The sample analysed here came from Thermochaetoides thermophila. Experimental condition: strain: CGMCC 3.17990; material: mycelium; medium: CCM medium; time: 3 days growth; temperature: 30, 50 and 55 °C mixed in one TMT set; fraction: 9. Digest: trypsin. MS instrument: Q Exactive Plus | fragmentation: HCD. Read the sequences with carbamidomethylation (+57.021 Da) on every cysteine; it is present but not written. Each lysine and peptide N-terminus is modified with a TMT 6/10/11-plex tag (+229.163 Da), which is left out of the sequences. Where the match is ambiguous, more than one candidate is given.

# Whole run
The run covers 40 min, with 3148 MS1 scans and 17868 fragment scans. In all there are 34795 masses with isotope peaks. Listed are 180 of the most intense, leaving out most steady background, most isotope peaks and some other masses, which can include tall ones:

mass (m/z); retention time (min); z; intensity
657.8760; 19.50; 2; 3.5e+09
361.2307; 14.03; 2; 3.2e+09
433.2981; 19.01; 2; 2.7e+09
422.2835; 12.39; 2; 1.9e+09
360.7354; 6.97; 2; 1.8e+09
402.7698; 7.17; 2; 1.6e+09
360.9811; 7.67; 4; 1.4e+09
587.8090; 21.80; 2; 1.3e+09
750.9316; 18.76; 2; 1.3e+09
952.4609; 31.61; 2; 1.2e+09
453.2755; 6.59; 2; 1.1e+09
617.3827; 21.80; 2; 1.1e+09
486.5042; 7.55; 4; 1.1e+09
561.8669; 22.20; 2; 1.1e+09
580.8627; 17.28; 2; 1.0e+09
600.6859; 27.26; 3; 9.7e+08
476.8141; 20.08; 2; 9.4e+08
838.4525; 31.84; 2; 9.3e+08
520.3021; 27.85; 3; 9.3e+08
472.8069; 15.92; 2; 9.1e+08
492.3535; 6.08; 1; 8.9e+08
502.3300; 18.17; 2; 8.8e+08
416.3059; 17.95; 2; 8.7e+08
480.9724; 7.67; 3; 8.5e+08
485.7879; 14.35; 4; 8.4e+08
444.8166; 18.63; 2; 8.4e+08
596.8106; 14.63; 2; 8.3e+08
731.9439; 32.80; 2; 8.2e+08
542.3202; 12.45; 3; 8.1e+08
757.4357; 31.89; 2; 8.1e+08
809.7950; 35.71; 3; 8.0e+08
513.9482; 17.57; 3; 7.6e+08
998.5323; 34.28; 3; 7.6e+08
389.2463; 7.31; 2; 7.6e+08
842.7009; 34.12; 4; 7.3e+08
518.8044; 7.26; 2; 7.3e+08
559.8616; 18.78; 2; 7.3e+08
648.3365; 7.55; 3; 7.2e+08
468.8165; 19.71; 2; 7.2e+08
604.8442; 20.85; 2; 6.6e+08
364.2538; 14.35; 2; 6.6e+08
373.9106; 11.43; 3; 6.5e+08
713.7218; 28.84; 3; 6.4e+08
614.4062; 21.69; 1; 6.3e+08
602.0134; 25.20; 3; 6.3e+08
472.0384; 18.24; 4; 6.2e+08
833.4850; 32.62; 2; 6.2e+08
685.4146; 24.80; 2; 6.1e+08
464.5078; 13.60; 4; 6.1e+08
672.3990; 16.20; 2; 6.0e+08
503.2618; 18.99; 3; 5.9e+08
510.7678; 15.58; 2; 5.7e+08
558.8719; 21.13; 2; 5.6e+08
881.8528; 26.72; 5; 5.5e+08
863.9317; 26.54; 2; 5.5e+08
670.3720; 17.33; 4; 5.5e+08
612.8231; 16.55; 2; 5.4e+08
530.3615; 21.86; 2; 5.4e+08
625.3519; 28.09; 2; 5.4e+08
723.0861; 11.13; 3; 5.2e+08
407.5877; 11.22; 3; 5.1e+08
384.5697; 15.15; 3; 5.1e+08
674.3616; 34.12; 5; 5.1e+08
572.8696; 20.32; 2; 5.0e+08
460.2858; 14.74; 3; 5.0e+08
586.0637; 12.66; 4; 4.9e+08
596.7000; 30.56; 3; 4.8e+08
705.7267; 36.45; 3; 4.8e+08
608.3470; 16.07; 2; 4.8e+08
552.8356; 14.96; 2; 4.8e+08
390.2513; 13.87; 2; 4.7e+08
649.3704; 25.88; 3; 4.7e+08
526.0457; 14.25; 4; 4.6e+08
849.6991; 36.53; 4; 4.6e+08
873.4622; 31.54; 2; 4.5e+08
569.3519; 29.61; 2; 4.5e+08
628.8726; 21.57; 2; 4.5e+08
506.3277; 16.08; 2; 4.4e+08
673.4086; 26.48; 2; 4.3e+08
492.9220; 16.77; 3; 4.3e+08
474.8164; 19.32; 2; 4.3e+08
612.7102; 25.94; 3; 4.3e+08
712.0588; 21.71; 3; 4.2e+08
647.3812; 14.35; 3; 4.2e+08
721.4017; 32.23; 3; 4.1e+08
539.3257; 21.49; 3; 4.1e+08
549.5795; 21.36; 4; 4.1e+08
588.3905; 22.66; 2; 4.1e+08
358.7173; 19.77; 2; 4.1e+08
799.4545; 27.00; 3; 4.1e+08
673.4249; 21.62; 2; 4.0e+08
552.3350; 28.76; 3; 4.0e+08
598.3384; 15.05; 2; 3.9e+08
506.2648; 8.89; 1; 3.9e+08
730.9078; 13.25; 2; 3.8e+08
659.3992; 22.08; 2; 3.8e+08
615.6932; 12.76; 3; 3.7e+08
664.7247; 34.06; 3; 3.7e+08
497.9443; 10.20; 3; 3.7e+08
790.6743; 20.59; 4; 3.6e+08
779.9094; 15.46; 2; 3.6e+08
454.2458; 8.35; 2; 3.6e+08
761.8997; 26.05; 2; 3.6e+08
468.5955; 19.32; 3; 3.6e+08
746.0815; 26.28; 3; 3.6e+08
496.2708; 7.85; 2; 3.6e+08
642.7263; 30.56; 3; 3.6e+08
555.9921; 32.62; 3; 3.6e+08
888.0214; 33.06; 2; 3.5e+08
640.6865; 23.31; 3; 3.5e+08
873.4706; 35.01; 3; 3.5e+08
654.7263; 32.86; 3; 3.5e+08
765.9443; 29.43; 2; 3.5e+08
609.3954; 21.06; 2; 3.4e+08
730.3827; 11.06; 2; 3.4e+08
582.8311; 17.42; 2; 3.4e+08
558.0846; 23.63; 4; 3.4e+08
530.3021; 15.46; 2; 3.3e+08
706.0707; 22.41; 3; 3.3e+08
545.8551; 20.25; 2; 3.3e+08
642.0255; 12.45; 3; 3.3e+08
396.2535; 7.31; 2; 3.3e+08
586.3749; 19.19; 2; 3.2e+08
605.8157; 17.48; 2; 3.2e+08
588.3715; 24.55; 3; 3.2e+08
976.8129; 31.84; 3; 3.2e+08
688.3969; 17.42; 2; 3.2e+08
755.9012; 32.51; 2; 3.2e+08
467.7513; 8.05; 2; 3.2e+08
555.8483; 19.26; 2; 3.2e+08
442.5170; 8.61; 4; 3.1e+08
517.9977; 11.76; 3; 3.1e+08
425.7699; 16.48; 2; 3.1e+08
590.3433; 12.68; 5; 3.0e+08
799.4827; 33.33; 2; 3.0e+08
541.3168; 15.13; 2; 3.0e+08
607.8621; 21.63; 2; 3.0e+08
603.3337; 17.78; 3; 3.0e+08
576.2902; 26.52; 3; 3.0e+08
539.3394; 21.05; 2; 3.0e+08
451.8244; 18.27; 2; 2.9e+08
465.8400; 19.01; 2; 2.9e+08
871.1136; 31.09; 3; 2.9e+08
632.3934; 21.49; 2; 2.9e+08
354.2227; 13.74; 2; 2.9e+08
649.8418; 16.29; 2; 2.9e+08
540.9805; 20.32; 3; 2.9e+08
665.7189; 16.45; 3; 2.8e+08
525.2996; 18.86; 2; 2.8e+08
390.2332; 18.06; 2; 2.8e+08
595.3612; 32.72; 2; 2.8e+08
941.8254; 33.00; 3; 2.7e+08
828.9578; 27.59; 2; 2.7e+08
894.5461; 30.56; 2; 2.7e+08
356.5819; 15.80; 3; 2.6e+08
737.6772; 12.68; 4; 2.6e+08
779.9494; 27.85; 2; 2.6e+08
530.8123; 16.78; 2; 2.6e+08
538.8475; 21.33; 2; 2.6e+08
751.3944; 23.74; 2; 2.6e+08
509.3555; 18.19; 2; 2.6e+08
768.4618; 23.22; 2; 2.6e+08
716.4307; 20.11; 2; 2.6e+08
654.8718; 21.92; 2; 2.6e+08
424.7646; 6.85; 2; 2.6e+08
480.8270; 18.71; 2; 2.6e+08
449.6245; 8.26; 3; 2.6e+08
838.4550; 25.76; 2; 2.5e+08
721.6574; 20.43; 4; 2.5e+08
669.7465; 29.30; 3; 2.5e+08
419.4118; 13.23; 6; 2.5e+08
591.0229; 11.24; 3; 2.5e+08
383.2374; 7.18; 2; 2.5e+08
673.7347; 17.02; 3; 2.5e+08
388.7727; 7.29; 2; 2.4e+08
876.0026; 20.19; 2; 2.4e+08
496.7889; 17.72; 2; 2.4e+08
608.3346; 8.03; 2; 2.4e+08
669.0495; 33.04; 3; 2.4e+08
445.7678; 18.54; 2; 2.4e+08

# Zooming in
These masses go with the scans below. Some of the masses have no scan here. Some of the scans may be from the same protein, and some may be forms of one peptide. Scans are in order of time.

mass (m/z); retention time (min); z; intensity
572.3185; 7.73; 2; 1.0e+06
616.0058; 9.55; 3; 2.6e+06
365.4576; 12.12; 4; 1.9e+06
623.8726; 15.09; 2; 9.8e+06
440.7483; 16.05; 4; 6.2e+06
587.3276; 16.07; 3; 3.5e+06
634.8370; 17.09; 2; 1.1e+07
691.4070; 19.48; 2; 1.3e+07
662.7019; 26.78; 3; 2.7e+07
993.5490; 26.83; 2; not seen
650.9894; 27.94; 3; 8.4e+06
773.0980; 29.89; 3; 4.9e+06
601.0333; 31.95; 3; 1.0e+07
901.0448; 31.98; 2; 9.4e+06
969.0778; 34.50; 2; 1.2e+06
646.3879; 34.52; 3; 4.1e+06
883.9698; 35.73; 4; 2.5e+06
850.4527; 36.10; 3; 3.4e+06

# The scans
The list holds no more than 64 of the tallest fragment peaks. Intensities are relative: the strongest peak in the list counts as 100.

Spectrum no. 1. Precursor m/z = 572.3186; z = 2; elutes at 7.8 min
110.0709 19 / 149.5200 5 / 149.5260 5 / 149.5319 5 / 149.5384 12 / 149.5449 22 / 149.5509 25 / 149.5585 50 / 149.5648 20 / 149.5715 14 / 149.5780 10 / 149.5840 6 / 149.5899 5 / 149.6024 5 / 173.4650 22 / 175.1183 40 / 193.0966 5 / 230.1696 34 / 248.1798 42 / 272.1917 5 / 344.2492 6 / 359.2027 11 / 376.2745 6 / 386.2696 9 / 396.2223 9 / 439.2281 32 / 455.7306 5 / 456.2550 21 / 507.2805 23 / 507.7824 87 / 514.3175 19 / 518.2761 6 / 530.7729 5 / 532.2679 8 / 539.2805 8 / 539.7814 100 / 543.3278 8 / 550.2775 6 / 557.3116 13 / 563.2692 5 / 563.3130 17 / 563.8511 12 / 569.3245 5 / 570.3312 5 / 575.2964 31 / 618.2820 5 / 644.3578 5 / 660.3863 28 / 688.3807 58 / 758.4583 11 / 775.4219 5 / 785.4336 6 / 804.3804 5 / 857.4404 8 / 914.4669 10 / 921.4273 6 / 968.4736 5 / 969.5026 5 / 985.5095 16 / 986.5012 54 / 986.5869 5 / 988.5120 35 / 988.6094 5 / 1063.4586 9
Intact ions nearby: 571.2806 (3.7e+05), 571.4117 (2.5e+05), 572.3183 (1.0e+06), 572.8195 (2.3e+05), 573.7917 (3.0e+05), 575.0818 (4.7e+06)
Identified fragments:
mz,ion
175.1183,y(1)
359.2027,y(3)
456.2550,y(4)
857.4404,y(9)
518.2761,b(4)
575.2964,b(5)
688.3807,b(6)
785.4336,b(7)
439.2281,y(4)-17
660.3863,a(6)
563.3130,parent-18^2
230.1696,tag ion
Match: GGSSGIPPSR (0.99)
Source protein: Cyclin dependent-like protein (CTHT_0002560, G0RZD3, Chaetomium thermophilum)
Looks chimeric with: NVAHGSDSVENAER [z=3] - b(3) 514.3175, y(5) 618.2820, y(7) 804.3804, y(10) 1063.4586

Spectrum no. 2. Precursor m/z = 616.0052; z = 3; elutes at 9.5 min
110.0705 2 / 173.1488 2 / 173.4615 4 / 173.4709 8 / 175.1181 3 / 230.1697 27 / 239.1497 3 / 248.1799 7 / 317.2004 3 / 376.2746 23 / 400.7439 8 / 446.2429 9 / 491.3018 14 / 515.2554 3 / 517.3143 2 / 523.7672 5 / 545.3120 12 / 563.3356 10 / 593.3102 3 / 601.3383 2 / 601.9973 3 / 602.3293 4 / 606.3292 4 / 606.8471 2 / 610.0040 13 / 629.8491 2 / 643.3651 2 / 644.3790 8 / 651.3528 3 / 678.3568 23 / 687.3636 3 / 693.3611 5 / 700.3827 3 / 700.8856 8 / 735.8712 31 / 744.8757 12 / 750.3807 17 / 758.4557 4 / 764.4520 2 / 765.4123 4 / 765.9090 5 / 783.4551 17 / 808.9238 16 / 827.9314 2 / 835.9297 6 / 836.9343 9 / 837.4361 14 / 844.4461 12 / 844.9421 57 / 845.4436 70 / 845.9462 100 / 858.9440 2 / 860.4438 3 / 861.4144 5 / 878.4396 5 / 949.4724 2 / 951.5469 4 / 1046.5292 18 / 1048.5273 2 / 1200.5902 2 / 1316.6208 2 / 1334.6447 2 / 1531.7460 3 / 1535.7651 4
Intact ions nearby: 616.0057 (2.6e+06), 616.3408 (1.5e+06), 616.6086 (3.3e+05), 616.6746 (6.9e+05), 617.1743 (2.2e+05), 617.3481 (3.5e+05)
Identified fragments:
mz,ion
376.2746,y(1)
491.3018,y(2)
606.3292,y(3)
693.3611,y(4)
750.3807,y(5)
878.4396,y(6)
949.4724,y(7)
1046.5292,y(8)
523.7672,y(8)^2
651.3528,y(10)^2
700.8856,y(11)^2
765.4123,y(12)^2
317.2004,b(1)
446.2429,b(2)
545.3120,b(3)
644.3790,b(4)
400.7439,b(5)^2
678.3568,b(11)^2
735.8712,b(12)^2
861.4144,y(6)-17
515.2554,y(8)-17^2
593.3102,y(9)-17^2
783.4551,b(5)-17
951.5469,b(7)-17
517.3143,a(3)
610.0040,parent-18^3
230.1697,tag ion
765.9090,y(12)^2 iso1
Match: SEVVRPAQGSDDK (0.99)
Source protein: Vacuolar protein sorting-associated protein 54 (CTHT_0028560, G0S7R6, Chaetomium thermophilum)

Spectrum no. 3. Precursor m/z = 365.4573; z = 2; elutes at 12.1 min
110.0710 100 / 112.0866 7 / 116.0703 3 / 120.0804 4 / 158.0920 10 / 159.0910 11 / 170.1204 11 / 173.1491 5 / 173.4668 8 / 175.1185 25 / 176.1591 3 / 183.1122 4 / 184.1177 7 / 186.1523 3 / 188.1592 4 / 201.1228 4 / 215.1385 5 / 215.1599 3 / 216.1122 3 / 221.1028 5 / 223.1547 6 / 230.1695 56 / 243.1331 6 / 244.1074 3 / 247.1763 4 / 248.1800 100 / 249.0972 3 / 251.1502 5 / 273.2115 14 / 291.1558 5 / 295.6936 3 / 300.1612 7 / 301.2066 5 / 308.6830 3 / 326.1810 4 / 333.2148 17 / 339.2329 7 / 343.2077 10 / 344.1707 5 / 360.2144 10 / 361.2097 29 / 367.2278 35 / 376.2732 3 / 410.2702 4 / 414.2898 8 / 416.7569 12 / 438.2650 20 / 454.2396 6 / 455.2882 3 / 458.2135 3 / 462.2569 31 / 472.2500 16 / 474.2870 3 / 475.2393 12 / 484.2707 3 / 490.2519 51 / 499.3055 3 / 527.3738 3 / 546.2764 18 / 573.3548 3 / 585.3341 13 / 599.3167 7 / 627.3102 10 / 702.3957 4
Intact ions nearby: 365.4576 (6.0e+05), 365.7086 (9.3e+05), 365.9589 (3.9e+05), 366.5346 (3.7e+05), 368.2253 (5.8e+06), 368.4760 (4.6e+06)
Identified fragments: nothing assigned
Match: not identified

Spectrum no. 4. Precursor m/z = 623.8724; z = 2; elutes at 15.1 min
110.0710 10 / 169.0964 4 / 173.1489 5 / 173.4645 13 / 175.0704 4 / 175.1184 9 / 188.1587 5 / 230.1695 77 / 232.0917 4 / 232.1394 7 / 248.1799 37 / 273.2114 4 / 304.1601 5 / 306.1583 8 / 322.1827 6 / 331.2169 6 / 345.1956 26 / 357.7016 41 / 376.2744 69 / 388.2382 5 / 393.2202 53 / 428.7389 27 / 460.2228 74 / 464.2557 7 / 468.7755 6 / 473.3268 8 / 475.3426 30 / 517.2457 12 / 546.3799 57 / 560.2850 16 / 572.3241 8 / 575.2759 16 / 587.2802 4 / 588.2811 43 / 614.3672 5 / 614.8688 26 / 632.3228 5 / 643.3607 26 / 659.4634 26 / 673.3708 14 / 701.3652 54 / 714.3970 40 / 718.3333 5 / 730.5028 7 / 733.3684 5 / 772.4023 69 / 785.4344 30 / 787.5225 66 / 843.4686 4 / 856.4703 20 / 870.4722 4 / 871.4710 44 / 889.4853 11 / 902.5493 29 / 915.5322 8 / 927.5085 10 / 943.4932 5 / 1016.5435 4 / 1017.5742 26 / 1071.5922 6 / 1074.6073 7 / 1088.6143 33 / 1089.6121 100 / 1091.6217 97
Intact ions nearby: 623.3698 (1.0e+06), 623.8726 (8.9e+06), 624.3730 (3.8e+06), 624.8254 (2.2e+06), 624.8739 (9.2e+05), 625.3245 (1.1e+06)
Identified fragments:
mz,ion
376.2744,y(1)
475.3426,y(2)
546.3799,y(3)
659.4634,y(4)
730.5028,y(5)
787.5225,y(6)
902.5493,y(7)
345.1956,b(1)
460.2228,b(2)
517.2457,b(3)
588.2811,b(4)
701.3652,b(5)
772.4023,b(6)
871.4710,b(7)
560.2850,a(4)
673.3708,a(5)
614.8688,parent-18^2
230.1695,tag ion
Match: DDGAIAVK (0.99)
Source protein: GTP-binding protein (CTHT_0024310, G0S5C4, Chaetomium thermophilum)
Looks chimeric with: AEAAAAAAAAGSS [z=2] - b(4) 572.3241, b(5) 643.3607, b(6) 714.3970, b(7) 785.4344, b(8) 856.4703, b(9) 927.5085

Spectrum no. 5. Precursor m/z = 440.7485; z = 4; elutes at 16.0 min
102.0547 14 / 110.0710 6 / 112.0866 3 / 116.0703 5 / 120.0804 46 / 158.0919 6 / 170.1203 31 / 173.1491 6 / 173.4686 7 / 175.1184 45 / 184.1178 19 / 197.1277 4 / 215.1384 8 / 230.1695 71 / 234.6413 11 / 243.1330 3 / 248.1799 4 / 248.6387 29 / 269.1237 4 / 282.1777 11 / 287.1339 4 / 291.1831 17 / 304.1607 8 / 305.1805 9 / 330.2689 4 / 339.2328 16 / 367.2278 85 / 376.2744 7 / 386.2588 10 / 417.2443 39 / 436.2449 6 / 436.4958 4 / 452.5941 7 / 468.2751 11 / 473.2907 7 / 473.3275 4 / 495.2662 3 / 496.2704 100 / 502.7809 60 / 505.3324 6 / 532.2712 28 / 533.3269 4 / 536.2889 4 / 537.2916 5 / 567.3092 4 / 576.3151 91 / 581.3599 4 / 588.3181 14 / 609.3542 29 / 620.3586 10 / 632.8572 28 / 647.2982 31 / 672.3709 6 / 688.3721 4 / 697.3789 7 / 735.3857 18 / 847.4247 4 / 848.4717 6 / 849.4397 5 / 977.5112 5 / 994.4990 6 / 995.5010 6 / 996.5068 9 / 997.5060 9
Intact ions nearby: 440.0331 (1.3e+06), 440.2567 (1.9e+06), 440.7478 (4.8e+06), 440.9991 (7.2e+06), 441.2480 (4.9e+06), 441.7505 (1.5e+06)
Identified fragments:
mz,ion
175.1184,y(1)
304.1607,y(2)
417.2443,y(3)
532.2712,y(4)
647.2982,y(5)
502.7809,y(6)^2
576.3151,y(7)^2
632.8572,y(8)^2
697.3789,y(9)^2
367.2278,b(1)
184.1178,b(1)^2
496.2704,b(2)
248.6387,b(2)^2
609.3542,b(3)
305.1805,b(3)^2
672.3709,b(7)^2
158.0919,y(1)-17
287.1339,y(2)-17
567.3092,y(7)-18^2
688.3721,y(9)-18^2
339.2328,a(1)
468.2751,a(2)
581.3599,a(3)
436.2449,parent-18^4
436.4958,parent-17^4
215.1384,int(EL-28)
243.1330,int(EL)
473.2907,int(KD)
505.3324,int(FK)
588.3181,int(KDD)
620.3586,int(FKD)
735.3857,int(FKDD)
102.0547,imm E
110.0710,imm H
112.0866,imm R-17
120.0804,imm F
230.1695,tag ion
Match: HELFKDDLER (0.99)
Source protein: E3 ubiquitin-protein ligase PEP5 (CTHT_0015500, G0S204, Chaetomium thermophilum)

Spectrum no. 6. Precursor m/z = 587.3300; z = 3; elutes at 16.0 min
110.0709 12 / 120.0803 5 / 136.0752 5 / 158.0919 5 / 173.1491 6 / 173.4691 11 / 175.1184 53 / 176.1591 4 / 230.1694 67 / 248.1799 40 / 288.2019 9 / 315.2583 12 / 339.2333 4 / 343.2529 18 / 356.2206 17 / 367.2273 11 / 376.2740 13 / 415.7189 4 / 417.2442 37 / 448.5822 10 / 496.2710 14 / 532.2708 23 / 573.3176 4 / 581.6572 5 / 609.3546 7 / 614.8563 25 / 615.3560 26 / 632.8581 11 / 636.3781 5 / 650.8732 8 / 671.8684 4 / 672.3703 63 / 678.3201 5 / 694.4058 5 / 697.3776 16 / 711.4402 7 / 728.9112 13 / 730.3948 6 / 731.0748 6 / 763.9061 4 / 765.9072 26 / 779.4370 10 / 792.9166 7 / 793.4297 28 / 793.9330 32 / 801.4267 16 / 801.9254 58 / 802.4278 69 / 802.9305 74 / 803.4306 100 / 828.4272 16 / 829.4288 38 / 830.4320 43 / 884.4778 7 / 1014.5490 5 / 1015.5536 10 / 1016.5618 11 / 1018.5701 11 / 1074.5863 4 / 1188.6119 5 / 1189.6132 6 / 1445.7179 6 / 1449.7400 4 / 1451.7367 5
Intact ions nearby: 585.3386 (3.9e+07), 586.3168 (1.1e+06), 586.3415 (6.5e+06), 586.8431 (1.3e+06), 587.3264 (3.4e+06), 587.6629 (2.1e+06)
The same neutral mass as scan 5, in a different charge state and at about the same time. Recurring here: that scan's b(2), b(3), b(7)^2, y(1), y(3), y(4), y(8)^2 and y(9)^2.
Identified fragments:
mz,ion
175.1184,y(1)
417.2442,y(3)
532.2708,y(4)
632.8581,y(8)^2
697.3776,y(9)^2
367.2273,b(1)
496.2710,b(2)
609.3546,b(3)
614.8563,b(6)^2
672.3703,b(7)^2
728.9112,b(8)^2
793.4297,b(9)^2
158.0919,y(1)-17
339.2333,a(1)
581.6572,parent-17^3
110.0709,imm H
120.0803,imm F
230.1694,tag ion
615.3560,b(6)^2 iso1
793.9330,b(9)^2 iso1
Match: HELFKDDLER (0.99)
Source protein: E3 ubiquitin-protein ligase PEP5 (CTHT_0015500, G0S204, Chaetomium thermophilum)

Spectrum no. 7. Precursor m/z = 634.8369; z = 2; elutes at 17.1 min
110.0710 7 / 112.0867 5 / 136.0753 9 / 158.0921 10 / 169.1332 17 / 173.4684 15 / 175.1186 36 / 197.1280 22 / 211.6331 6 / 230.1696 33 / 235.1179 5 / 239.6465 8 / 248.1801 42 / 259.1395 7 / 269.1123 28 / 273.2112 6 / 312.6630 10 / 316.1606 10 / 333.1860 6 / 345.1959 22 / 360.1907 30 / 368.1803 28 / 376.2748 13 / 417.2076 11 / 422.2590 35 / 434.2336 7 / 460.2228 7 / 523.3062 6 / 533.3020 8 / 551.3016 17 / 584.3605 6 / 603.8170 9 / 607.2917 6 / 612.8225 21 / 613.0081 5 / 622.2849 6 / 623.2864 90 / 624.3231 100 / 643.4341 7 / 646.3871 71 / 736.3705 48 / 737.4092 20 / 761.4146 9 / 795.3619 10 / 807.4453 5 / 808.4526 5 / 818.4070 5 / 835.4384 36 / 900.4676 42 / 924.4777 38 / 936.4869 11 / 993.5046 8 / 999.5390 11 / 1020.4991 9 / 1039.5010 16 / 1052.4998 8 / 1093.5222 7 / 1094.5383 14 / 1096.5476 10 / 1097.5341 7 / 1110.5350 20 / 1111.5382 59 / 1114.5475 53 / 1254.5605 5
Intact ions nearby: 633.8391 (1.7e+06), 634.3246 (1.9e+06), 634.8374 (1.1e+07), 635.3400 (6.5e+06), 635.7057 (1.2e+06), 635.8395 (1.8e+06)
Identified fragments:
mz,ion
175.1186,y(1)
333.1860,y(3)
434.2336,y(4)
533.3020,y(5)
646.3871,y(6)
761.4146,y(7)
924.4777,y(8)
345.1959,b(1)
623.2864,b(3)
736.3705,b(4)
835.4384,b(5)
936.4869,b(6)
993.5046,b(7)
158.0921,y(1)-17
259.1395,y(2)-17
316.1606,y(3)-17
417.2076,y(4)-17
807.4453,a(5)
112.0867,imm R-17
136.0753,imm Y
230.1696,tag ion
808.4526,a(5) iso1
Match: DYDIVTGTR (0.99)
Source protein: Dolichol-phosphate mannosyltransferase subunit 1 (CTHT_0030470, G0S3S5, Chaetomium thermophilum)

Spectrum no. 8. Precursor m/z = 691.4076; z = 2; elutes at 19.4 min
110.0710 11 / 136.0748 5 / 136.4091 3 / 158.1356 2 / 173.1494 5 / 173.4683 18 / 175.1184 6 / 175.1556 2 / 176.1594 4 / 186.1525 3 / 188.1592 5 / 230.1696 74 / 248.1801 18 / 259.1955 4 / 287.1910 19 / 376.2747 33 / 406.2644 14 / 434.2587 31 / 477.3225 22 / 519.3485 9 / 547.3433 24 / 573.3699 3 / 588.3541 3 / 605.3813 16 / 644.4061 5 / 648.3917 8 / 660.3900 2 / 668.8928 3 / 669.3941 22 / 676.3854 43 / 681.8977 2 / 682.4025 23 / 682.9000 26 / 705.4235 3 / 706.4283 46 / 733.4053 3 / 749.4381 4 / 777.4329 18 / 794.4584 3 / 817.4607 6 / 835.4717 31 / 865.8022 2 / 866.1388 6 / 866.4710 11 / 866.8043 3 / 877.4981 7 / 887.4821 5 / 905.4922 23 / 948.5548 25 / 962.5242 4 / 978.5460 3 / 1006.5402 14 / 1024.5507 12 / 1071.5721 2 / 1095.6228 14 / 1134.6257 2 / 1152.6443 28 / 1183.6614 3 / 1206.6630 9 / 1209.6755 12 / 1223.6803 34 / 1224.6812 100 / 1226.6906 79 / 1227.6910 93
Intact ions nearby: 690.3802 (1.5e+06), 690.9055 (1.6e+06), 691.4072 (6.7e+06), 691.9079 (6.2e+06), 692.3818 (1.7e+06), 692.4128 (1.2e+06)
Identified fragments:
mz,ion
376.2747,y(1)
477.3225,y(2)
605.3813,y(3)
706.4283,y(4)
835.4717,y(5)
948.5548,y(6)
1095.6228,y(7)
287.1910,b(1)
434.2587,b(2)
547.3433,b(3)
676.3854,b(4)
777.4329,b(5)
905.4922,b(6)
1006.5402,b(7)
588.3541,y(3)-17
817.4607,y(5)-18
887.4821,b(6)-18
259.1955,a(1)
406.2644,a(2)
519.3485,a(3)
648.3917,a(4)
749.4381,a(5)
877.4981,a(6)
978.5460,a(7)
682.4025,parent-18^2
682.9000,parent-17^2
230.1696,tag ion
Match: GFLETQTK (0.99)
Source protein: Cyclin dependent-like protein (CTHT_0002560, G0RZD3, Chaetomium thermophilum)

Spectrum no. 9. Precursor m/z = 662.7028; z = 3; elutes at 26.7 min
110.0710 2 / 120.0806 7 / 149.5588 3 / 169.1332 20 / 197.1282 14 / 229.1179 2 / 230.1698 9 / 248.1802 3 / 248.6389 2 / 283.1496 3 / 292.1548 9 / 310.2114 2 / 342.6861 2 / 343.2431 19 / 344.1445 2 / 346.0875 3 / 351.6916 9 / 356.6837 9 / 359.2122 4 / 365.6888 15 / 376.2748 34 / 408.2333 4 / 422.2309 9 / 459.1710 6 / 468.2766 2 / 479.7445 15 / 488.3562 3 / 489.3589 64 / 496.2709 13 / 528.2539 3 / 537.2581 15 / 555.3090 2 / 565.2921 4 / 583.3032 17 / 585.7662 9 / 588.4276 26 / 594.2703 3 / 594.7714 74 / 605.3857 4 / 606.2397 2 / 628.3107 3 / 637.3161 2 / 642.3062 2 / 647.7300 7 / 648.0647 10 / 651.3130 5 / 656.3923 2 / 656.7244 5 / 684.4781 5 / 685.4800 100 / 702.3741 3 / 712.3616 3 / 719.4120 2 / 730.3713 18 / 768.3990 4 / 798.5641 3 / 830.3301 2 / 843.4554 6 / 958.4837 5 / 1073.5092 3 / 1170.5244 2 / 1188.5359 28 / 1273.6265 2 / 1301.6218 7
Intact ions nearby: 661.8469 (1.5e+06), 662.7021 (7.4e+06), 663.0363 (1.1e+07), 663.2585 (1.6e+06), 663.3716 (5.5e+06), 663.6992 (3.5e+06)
Identified fragments:
mz,ion
376.2748,y(1)
489.3589,y(2)
588.4276,y(3)
685.4800,y(4)
343.2431,y(4)^2
798.5641,y(5)
359.2122,b(1)
496.2709,b(2)
248.6389,b(2)^2
583.3032,b(3)
292.1548,b(3)^2
730.3713,b(4)
365.6888,b(4)^2
843.4554,b(5)
422.2309,b(5)^2
958.4837,b(6)
479.7445,b(6)^2
1073.5092,b(7)
537.2581,b(7)^2
1188.5359,b(8)
594.7714,b(8)^2
1301.6218,b(9)
651.3130,b(9)^2
565.2921,b(3)-18
283.1496,b(3)-18^2
712.3616,b(4)-18
356.6837,b(4)-18^2
528.2539,b(7)-18^2
1170.5244,b(8)-18
585.7662,b(8)-18^2
642.3062,b(9)-18^2
468.2766,a(2)
555.3090,a(3)
702.3741,a(4)
1273.6265,a(9)
169.1332,int(PV-28)
197.1282,int(PV)
229.1179,int(LD)
310.2114,int(LPV)
344.1445,int(LDD)
346.0875,int(DDD)
459.1710,int(LDDD)
110.0710,imm H
120.0806,imm F
230.1698,tag ion
Match: EHSFLDDDLPVIK (0.99)
Source protein: Cyclin dependent-like protein (CTHT_0002560, G0RZD3, Chaetomium thermophilum)

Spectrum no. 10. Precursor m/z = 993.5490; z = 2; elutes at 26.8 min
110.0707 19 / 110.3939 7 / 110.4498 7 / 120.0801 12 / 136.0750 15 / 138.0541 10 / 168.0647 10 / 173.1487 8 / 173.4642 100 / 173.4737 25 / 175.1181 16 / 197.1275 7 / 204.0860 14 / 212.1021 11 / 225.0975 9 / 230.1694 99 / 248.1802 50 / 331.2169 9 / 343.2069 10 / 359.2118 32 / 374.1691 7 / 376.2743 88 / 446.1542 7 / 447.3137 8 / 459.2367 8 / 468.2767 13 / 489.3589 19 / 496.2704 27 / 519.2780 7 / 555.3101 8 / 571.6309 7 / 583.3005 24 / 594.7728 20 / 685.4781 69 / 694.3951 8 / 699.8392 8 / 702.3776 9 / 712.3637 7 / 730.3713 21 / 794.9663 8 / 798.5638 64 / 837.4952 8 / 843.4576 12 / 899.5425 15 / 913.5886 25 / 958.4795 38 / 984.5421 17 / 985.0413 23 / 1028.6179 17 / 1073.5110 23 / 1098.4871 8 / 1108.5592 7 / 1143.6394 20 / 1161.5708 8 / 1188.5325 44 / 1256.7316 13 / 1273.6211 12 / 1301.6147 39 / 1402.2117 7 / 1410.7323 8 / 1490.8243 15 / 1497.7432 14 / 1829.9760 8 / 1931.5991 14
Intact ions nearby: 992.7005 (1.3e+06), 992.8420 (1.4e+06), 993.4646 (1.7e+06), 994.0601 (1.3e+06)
The same neutral mass as scan 9, in a different charge state and at about the same time. The peaks in common include scan 9's b(7), b(8), b(8)^2, b(9), y(1), y(2), y(4) and y(5).
Identified fragments:
mz,ion
376.2743,y(1)
489.3589,y(2)
685.4781,y(4)
798.5638,y(5)
913.5886,y(6)
1028.6179,y(7)
1143.6394,y(8)
1256.7316,y(9)
1490.8243,y(11)
359.2118,b(1)
496.2704,b(2)
583.3005,b(3)
730.3713,b(4)
843.4576,b(5)
958.4795,b(6)
1073.5110,b(7)
1188.5325,b(8)
594.7728,b(8)^2
1301.6147,b(9)
699.8392,b(10)^2
1497.7432,b(11)
712.3637,b(4)-18
331.2169,a(1)
468.2767,a(2)
555.3101,a(3)
702.3776,a(4)
1273.6211,a(9)
984.5421,parent-18^2
985.0413,parent-17^2
197.1275,int(PV)
225.0975,int(HS)
110.0707,imm H
120.0801,imm F
230.1694,tag ion
Match: EHSFLDDDLPVIK (0.99)
Source protein: Cyclin dependent-like protein (CTHT_0002560, G0RZD3, Chaetomium thermophilum)

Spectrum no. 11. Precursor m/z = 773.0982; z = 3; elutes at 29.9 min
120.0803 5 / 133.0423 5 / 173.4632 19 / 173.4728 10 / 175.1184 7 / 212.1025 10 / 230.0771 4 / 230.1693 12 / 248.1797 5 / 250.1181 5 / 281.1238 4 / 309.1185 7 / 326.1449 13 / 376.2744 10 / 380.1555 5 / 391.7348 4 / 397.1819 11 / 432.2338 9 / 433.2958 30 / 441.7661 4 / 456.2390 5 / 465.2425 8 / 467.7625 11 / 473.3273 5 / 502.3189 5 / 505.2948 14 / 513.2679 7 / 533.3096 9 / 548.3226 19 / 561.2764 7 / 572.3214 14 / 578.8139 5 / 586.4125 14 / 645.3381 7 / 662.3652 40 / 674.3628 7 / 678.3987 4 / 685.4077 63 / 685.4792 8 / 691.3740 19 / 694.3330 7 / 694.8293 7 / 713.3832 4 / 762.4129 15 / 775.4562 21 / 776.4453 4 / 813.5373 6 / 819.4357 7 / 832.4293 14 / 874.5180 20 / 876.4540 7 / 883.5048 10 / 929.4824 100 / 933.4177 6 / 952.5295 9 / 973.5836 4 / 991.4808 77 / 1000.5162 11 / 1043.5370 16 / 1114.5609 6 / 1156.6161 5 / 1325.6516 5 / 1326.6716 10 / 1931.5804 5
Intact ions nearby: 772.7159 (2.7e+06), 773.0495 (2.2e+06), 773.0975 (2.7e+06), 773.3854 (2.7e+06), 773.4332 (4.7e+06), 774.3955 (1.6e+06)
Identified fragments:
mz,ion
376.2744,y(1)
433.2958,y(2)
548.3226,y(3)
662.3652,y(4)
775.4562,y(5)
874.5180,y(6)
973.5836,y(7)
572.3214,b(3)
685.4077,b(4)
883.5048,b(6)
1043.5370,b(7)
1156.6161,b(8)
645.3381,y(4)-17
133.0423,imm C(cam)
230.1693,tag ion
Match: NIDIPTCLSTVVINN[Deamidated]GK (0.99)
Source protein: E3 ubiquitin-protein ligase PEP5 (CTHT_0015500, G0S204, Chaetomium thermophilum)

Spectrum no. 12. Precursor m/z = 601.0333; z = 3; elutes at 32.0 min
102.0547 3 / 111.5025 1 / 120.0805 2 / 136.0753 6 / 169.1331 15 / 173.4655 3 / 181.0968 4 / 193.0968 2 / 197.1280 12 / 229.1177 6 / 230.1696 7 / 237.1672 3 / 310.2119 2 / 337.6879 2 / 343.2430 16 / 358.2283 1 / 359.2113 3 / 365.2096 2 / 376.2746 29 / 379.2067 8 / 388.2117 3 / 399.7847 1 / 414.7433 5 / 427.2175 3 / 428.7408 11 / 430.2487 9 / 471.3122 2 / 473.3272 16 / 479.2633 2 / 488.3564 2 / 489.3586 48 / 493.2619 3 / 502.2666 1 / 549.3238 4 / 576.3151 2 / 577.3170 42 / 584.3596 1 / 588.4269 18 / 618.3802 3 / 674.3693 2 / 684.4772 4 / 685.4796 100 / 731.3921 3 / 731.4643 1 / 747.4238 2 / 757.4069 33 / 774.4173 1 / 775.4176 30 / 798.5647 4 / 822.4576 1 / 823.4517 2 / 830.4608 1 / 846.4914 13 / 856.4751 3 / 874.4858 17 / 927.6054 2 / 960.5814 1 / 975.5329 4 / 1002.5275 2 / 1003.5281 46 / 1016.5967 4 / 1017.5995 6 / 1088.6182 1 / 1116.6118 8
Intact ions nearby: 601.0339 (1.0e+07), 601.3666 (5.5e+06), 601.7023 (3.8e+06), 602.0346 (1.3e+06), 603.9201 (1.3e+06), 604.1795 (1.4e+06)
Identified fragments:
mz,ion
376.2746,y(1)
489.3586,y(2)
588.4269,y(3)
685.4796,y(4)
343.2430,y(4)^2
798.5647,y(5)
399.7847,y(5)^2
927.6054,y(6)
359.2113,b(1)
430.2487,b(2)
577.3170,b(3)
674.3693,b(4)
775.4176,b(5)
874.4858,b(6)
1003.5281,b(7)
1116.6118,b(8)
757.4069,b(5)-18
856.4751,b(6)-18
549.3238,a(3)
747.4238,a(5)
846.4914,a(6)
975.5329,a(7)
1088.6182,a(8)
169.1331,int(PV-28)
197.1280,int(PV)
229.1177,int(VE)
310.2119,int(LPV)
427.2175,int(PTVE)
102.0547,imm E
120.0805,imm F
230.1696,tag ion
Match: EAFPTVELPVIK (0.99)
Source protein: Cyclin dependent-like protein (CTHT_0002560, G0RZD3, Chaetomium thermophilum)

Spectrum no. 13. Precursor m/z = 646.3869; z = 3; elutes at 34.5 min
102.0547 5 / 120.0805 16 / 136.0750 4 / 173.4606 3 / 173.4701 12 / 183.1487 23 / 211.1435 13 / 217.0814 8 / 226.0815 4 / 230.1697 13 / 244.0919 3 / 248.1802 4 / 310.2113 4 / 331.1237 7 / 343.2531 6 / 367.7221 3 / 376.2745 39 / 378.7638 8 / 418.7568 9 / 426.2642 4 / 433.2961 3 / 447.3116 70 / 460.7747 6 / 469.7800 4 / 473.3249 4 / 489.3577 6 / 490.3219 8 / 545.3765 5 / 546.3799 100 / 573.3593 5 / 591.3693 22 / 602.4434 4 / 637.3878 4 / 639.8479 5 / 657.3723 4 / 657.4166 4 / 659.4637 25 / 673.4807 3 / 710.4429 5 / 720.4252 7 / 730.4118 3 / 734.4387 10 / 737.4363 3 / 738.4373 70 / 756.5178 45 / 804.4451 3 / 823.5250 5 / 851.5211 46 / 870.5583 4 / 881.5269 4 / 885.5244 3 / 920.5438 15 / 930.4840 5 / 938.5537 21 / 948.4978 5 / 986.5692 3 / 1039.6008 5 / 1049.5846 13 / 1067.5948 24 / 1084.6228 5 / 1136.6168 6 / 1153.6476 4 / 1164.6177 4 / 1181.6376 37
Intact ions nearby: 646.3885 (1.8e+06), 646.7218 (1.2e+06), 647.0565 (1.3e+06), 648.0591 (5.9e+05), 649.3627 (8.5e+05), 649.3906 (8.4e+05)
Identified fragments:
mz,ion
376.2745,y(1)
447.3116,y(2)
546.3799,y(3)
659.4637,y(4)
756.5178,y(5)
378.7638,y(5)^2
870.5583,y(6)
343.2531,b(1)
490.3219,b(2)
591.3693,b(3)
738.4373,b(4)
851.5211,b(5)
938.5537,b(6)
1067.5948,b(7)
1181.6376,b(8)
573.3593,b(3)-18
720.4252,b(4)-18
920.5438,b(6)-18
1049.5846,b(7)-18
1164.6177,b(8)-17
710.4429,a(4)
823.5250,a(5)
1039.6008,a(7)
1153.6476,a(8)
183.1487,int(PI-28)
211.1435,int(PI)
217.0814,int(SE)
226.0815,int(EN-18)
244.0919,int(EN)
310.2113,int(PIV)
331.1237,int(SEN)
102.0547,imm E
120.0805,imm F
230.1697,tag ion
Match: LFTFISENPIVAK (0.99)
Source protein: Endoplasmic reticulum transmembrane protein (CTHT_0058330, G0SCT2, Chaetomium thermophilum)
Looks chimeric with: LSNLVETFAPGFGK [z=3] - y(2) 433.2961, y(4) 637.3878, b(4) 657.4166, y(5) 734.4387, b(6) 885.5244, b(7) 986.5692

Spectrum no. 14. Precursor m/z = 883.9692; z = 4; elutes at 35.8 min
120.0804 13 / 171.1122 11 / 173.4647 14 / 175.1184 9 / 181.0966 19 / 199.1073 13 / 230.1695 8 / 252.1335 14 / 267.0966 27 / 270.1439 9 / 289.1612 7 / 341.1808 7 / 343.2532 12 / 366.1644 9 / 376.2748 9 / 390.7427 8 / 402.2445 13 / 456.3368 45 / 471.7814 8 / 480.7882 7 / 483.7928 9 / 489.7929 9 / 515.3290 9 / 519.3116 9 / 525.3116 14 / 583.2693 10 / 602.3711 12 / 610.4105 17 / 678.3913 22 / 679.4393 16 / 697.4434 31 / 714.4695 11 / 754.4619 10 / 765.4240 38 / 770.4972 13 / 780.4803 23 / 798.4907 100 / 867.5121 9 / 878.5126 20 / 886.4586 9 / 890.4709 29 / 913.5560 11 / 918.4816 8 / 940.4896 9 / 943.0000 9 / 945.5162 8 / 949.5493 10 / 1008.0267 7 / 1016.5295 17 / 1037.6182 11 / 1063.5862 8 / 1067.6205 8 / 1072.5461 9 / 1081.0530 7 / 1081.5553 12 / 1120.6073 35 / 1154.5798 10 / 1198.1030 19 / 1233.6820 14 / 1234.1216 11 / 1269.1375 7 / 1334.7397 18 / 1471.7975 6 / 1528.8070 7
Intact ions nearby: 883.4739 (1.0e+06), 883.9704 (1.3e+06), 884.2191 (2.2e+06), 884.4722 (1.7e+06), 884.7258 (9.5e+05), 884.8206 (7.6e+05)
Identified fragments:
mz,ion
175.1184,y(1)
289.1612,y(2)
402.2445,y(3)
515.3290,y(4)
678.3913,y(5)
765.4240,y(6)
878.5126,y(7)
949.5493,y(8)
1063.5862,y(9)
1120.6073,y(10)
1233.6820,y(11)
1334.7397,y(12)
1471.7975,y(13)
1528.8070,y(14)
886.4586,y(16)^2
943.0000,y(17)^2
1016.5295,y(18)^2
1081.0530,y(19)^2
1154.5798,y(20)^2
1198.1030,y(21)^2
1269.1375,y(23)^2
343.2532,b(1)
456.3368,b(2)
610.4105,b(4)
697.4434,b(5)
798.4907,b(6)
1067.6205,b(9)
1008.0267,y(18)-17^2
1072.5461,y(19)-17^2
780.4803,b(6)-18
770.4972,a(6)
171.1122,int(LG)
181.0966,int(TP-18)
199.1073,int(TP)
252.1335,int(PTA-18)
270.1439,int(PTA)
341.1808,int(PTAA)
120.0804,imm F
230.1695,tag ion
1081.5553,y(19)^2 iso1
Match: LLPGSTPTAASFEFLNEGHTLGNALSYIINR (0.99)
Source protein: DNA-directed RNA polymerase-like protein (CTHT_0023150, G0S4Q4, Chaetomium thermophilum)

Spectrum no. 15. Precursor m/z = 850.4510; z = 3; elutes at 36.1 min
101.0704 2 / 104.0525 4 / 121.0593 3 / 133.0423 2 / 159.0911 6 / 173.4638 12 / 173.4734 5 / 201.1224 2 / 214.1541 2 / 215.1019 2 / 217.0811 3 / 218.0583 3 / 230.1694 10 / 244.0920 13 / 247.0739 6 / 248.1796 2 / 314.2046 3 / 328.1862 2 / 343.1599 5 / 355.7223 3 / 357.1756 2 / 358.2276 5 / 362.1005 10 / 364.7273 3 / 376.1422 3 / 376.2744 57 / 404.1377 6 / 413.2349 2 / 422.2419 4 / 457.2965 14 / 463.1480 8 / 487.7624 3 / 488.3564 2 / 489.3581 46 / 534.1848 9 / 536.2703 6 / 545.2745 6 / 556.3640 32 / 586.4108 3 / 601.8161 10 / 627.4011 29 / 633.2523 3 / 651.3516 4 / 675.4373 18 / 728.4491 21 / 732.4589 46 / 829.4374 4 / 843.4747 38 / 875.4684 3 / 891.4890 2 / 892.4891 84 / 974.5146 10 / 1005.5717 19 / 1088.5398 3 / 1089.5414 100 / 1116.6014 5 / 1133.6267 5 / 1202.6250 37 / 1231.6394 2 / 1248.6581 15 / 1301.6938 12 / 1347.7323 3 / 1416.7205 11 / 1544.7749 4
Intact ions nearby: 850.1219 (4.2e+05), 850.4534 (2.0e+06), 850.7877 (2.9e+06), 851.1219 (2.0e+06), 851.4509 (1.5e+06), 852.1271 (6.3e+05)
Identified fragments:
mz,ion
376.2744,y(1)
489.3581,y(2)
675.4373,y(3)
732.4589,y(4)
892.4891,y(5)
1005.5717,y(6)
1133.6267,y(7)
1248.6581,y(8)
1347.7323,y(9)
358.2276,b(1)
457.2965,b(2)
556.3640,b(3)
627.4011,b(4)
728.4491,b(5)
843.4747,b(6)
974.5146,b(7)
1089.5414,b(8)
1202.6250,b(9)
1301.6938,b(10)
1416.7205,b(11)
1544.7749,b(12)
875.4684,y(5)-17
1116.6014,y(7)-17
1231.6394,y(8)-17
215.1019,int(VD)
217.0811,int(TD)
218.0583,int(CG)
244.0920,int(DQ)
247.0739,int(DM)
328.1862,int(DLV)
343.1599,int(VDQ)
357.1756,int(DQI)
362.1005,int(DMD)
404.1377,int(CGW)
463.1480,int(TDMD)
101.0704,imm Q
104.0525,imm M
133.0423,imm C(cam)
159.0911,imm W
230.1694,tag ion
Match: QVVATDMDLVDQICGWLK (0.99)
Source protein: Putative nucleotide exchange factor (CTHT_0062080, G0SE16, Chaetomium thermophilum)

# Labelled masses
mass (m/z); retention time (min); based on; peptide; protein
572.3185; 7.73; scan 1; GGSSGIPPSR; Cyclin dependent-like protein (G0RZD3)
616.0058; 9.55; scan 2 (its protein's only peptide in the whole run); SEVVRPAQGSDDK; Vacuolar protein sorting-associated protein 54 (G0S7R6) (rests on one peptide)
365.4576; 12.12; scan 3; unknown; -
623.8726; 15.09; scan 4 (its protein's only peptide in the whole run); DDGAIAVK; GTP-binding protein (G0S5C4) (rests on one peptide)
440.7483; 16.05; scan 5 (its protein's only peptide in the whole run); HELFKDDLER; E3 ubiquitin-protein ligase PEP5 (G0S204) (rests on one peptide)
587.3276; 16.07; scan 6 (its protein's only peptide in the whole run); HELFKDDLER; E3 ubiquitin-protein ligase PEP5 (G0S204) (rests on one peptide)
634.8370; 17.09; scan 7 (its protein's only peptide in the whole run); DYDIVTGTR; Dolichol-phosphate mannosyltransferase subunit 1 (G0S3S5) (rests on one peptide)
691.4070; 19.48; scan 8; GFLETQTK; Cyclin dependent-like protein (G0RZD3)
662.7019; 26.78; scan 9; EHSFLDDDLPVIK; Cyclin dependent-like protein (G0RZD3)
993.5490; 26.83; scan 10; EHSFLDDDLPVIK; Cyclin dependent-like protein (G0RZD3)
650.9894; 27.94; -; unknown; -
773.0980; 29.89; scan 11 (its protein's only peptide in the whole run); NIDIPTCLSTVVINN[Deamidated]GK; E3 ubiquitin-protein ligase PEP5 (G0S204) (rests on one peptide)
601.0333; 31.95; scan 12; EAFPTVELPVIK; Cyclin dependent-like protein (G0RZD3)
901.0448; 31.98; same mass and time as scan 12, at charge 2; EAFPTVELPVIK; Cyclin dependent-like protein (G0RZD3)
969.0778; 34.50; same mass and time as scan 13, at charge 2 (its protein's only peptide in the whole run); LFTFISENPIVAK; Endoplasmic reticulum transmembrane protein (G0SCT2) (rests on one peptide)
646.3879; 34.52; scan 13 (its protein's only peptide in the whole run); LFTFISENPIVAK; Endoplasmic reticulum transmembrane protein (G0SCT2) (rests on one peptide)
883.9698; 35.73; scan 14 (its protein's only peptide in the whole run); LLPGSTPTAASFEFLNEGHTLGNALSYIINR; DNA-directed RNA polymerase-like protein (G0S4Q4) (rests on one peptide)
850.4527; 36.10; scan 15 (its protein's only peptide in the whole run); QVVATDMDLVDQICGWLK; Putative nucleotide exchange factor (G0SE16) (rests on one peptide)

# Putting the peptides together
- Scans 1, 8, 9, 10 and 12: 4 peptides of Cyclin dependent-like protein (CTHT_0002560, G0RZD3, Chaetomium thermophilum). These scans cover residues 79-90, 175-184, 197-209 and 215-222 of its 1576 residues.
- Scans 5, 6 and 11: 2 peptides of E3 ubiquitin-protein ligase PEP5 (CTHT_0015500, G0S204, Chaetomium thermophilum). These scans cover residues 116-132 and 967-976 of its 999 residues.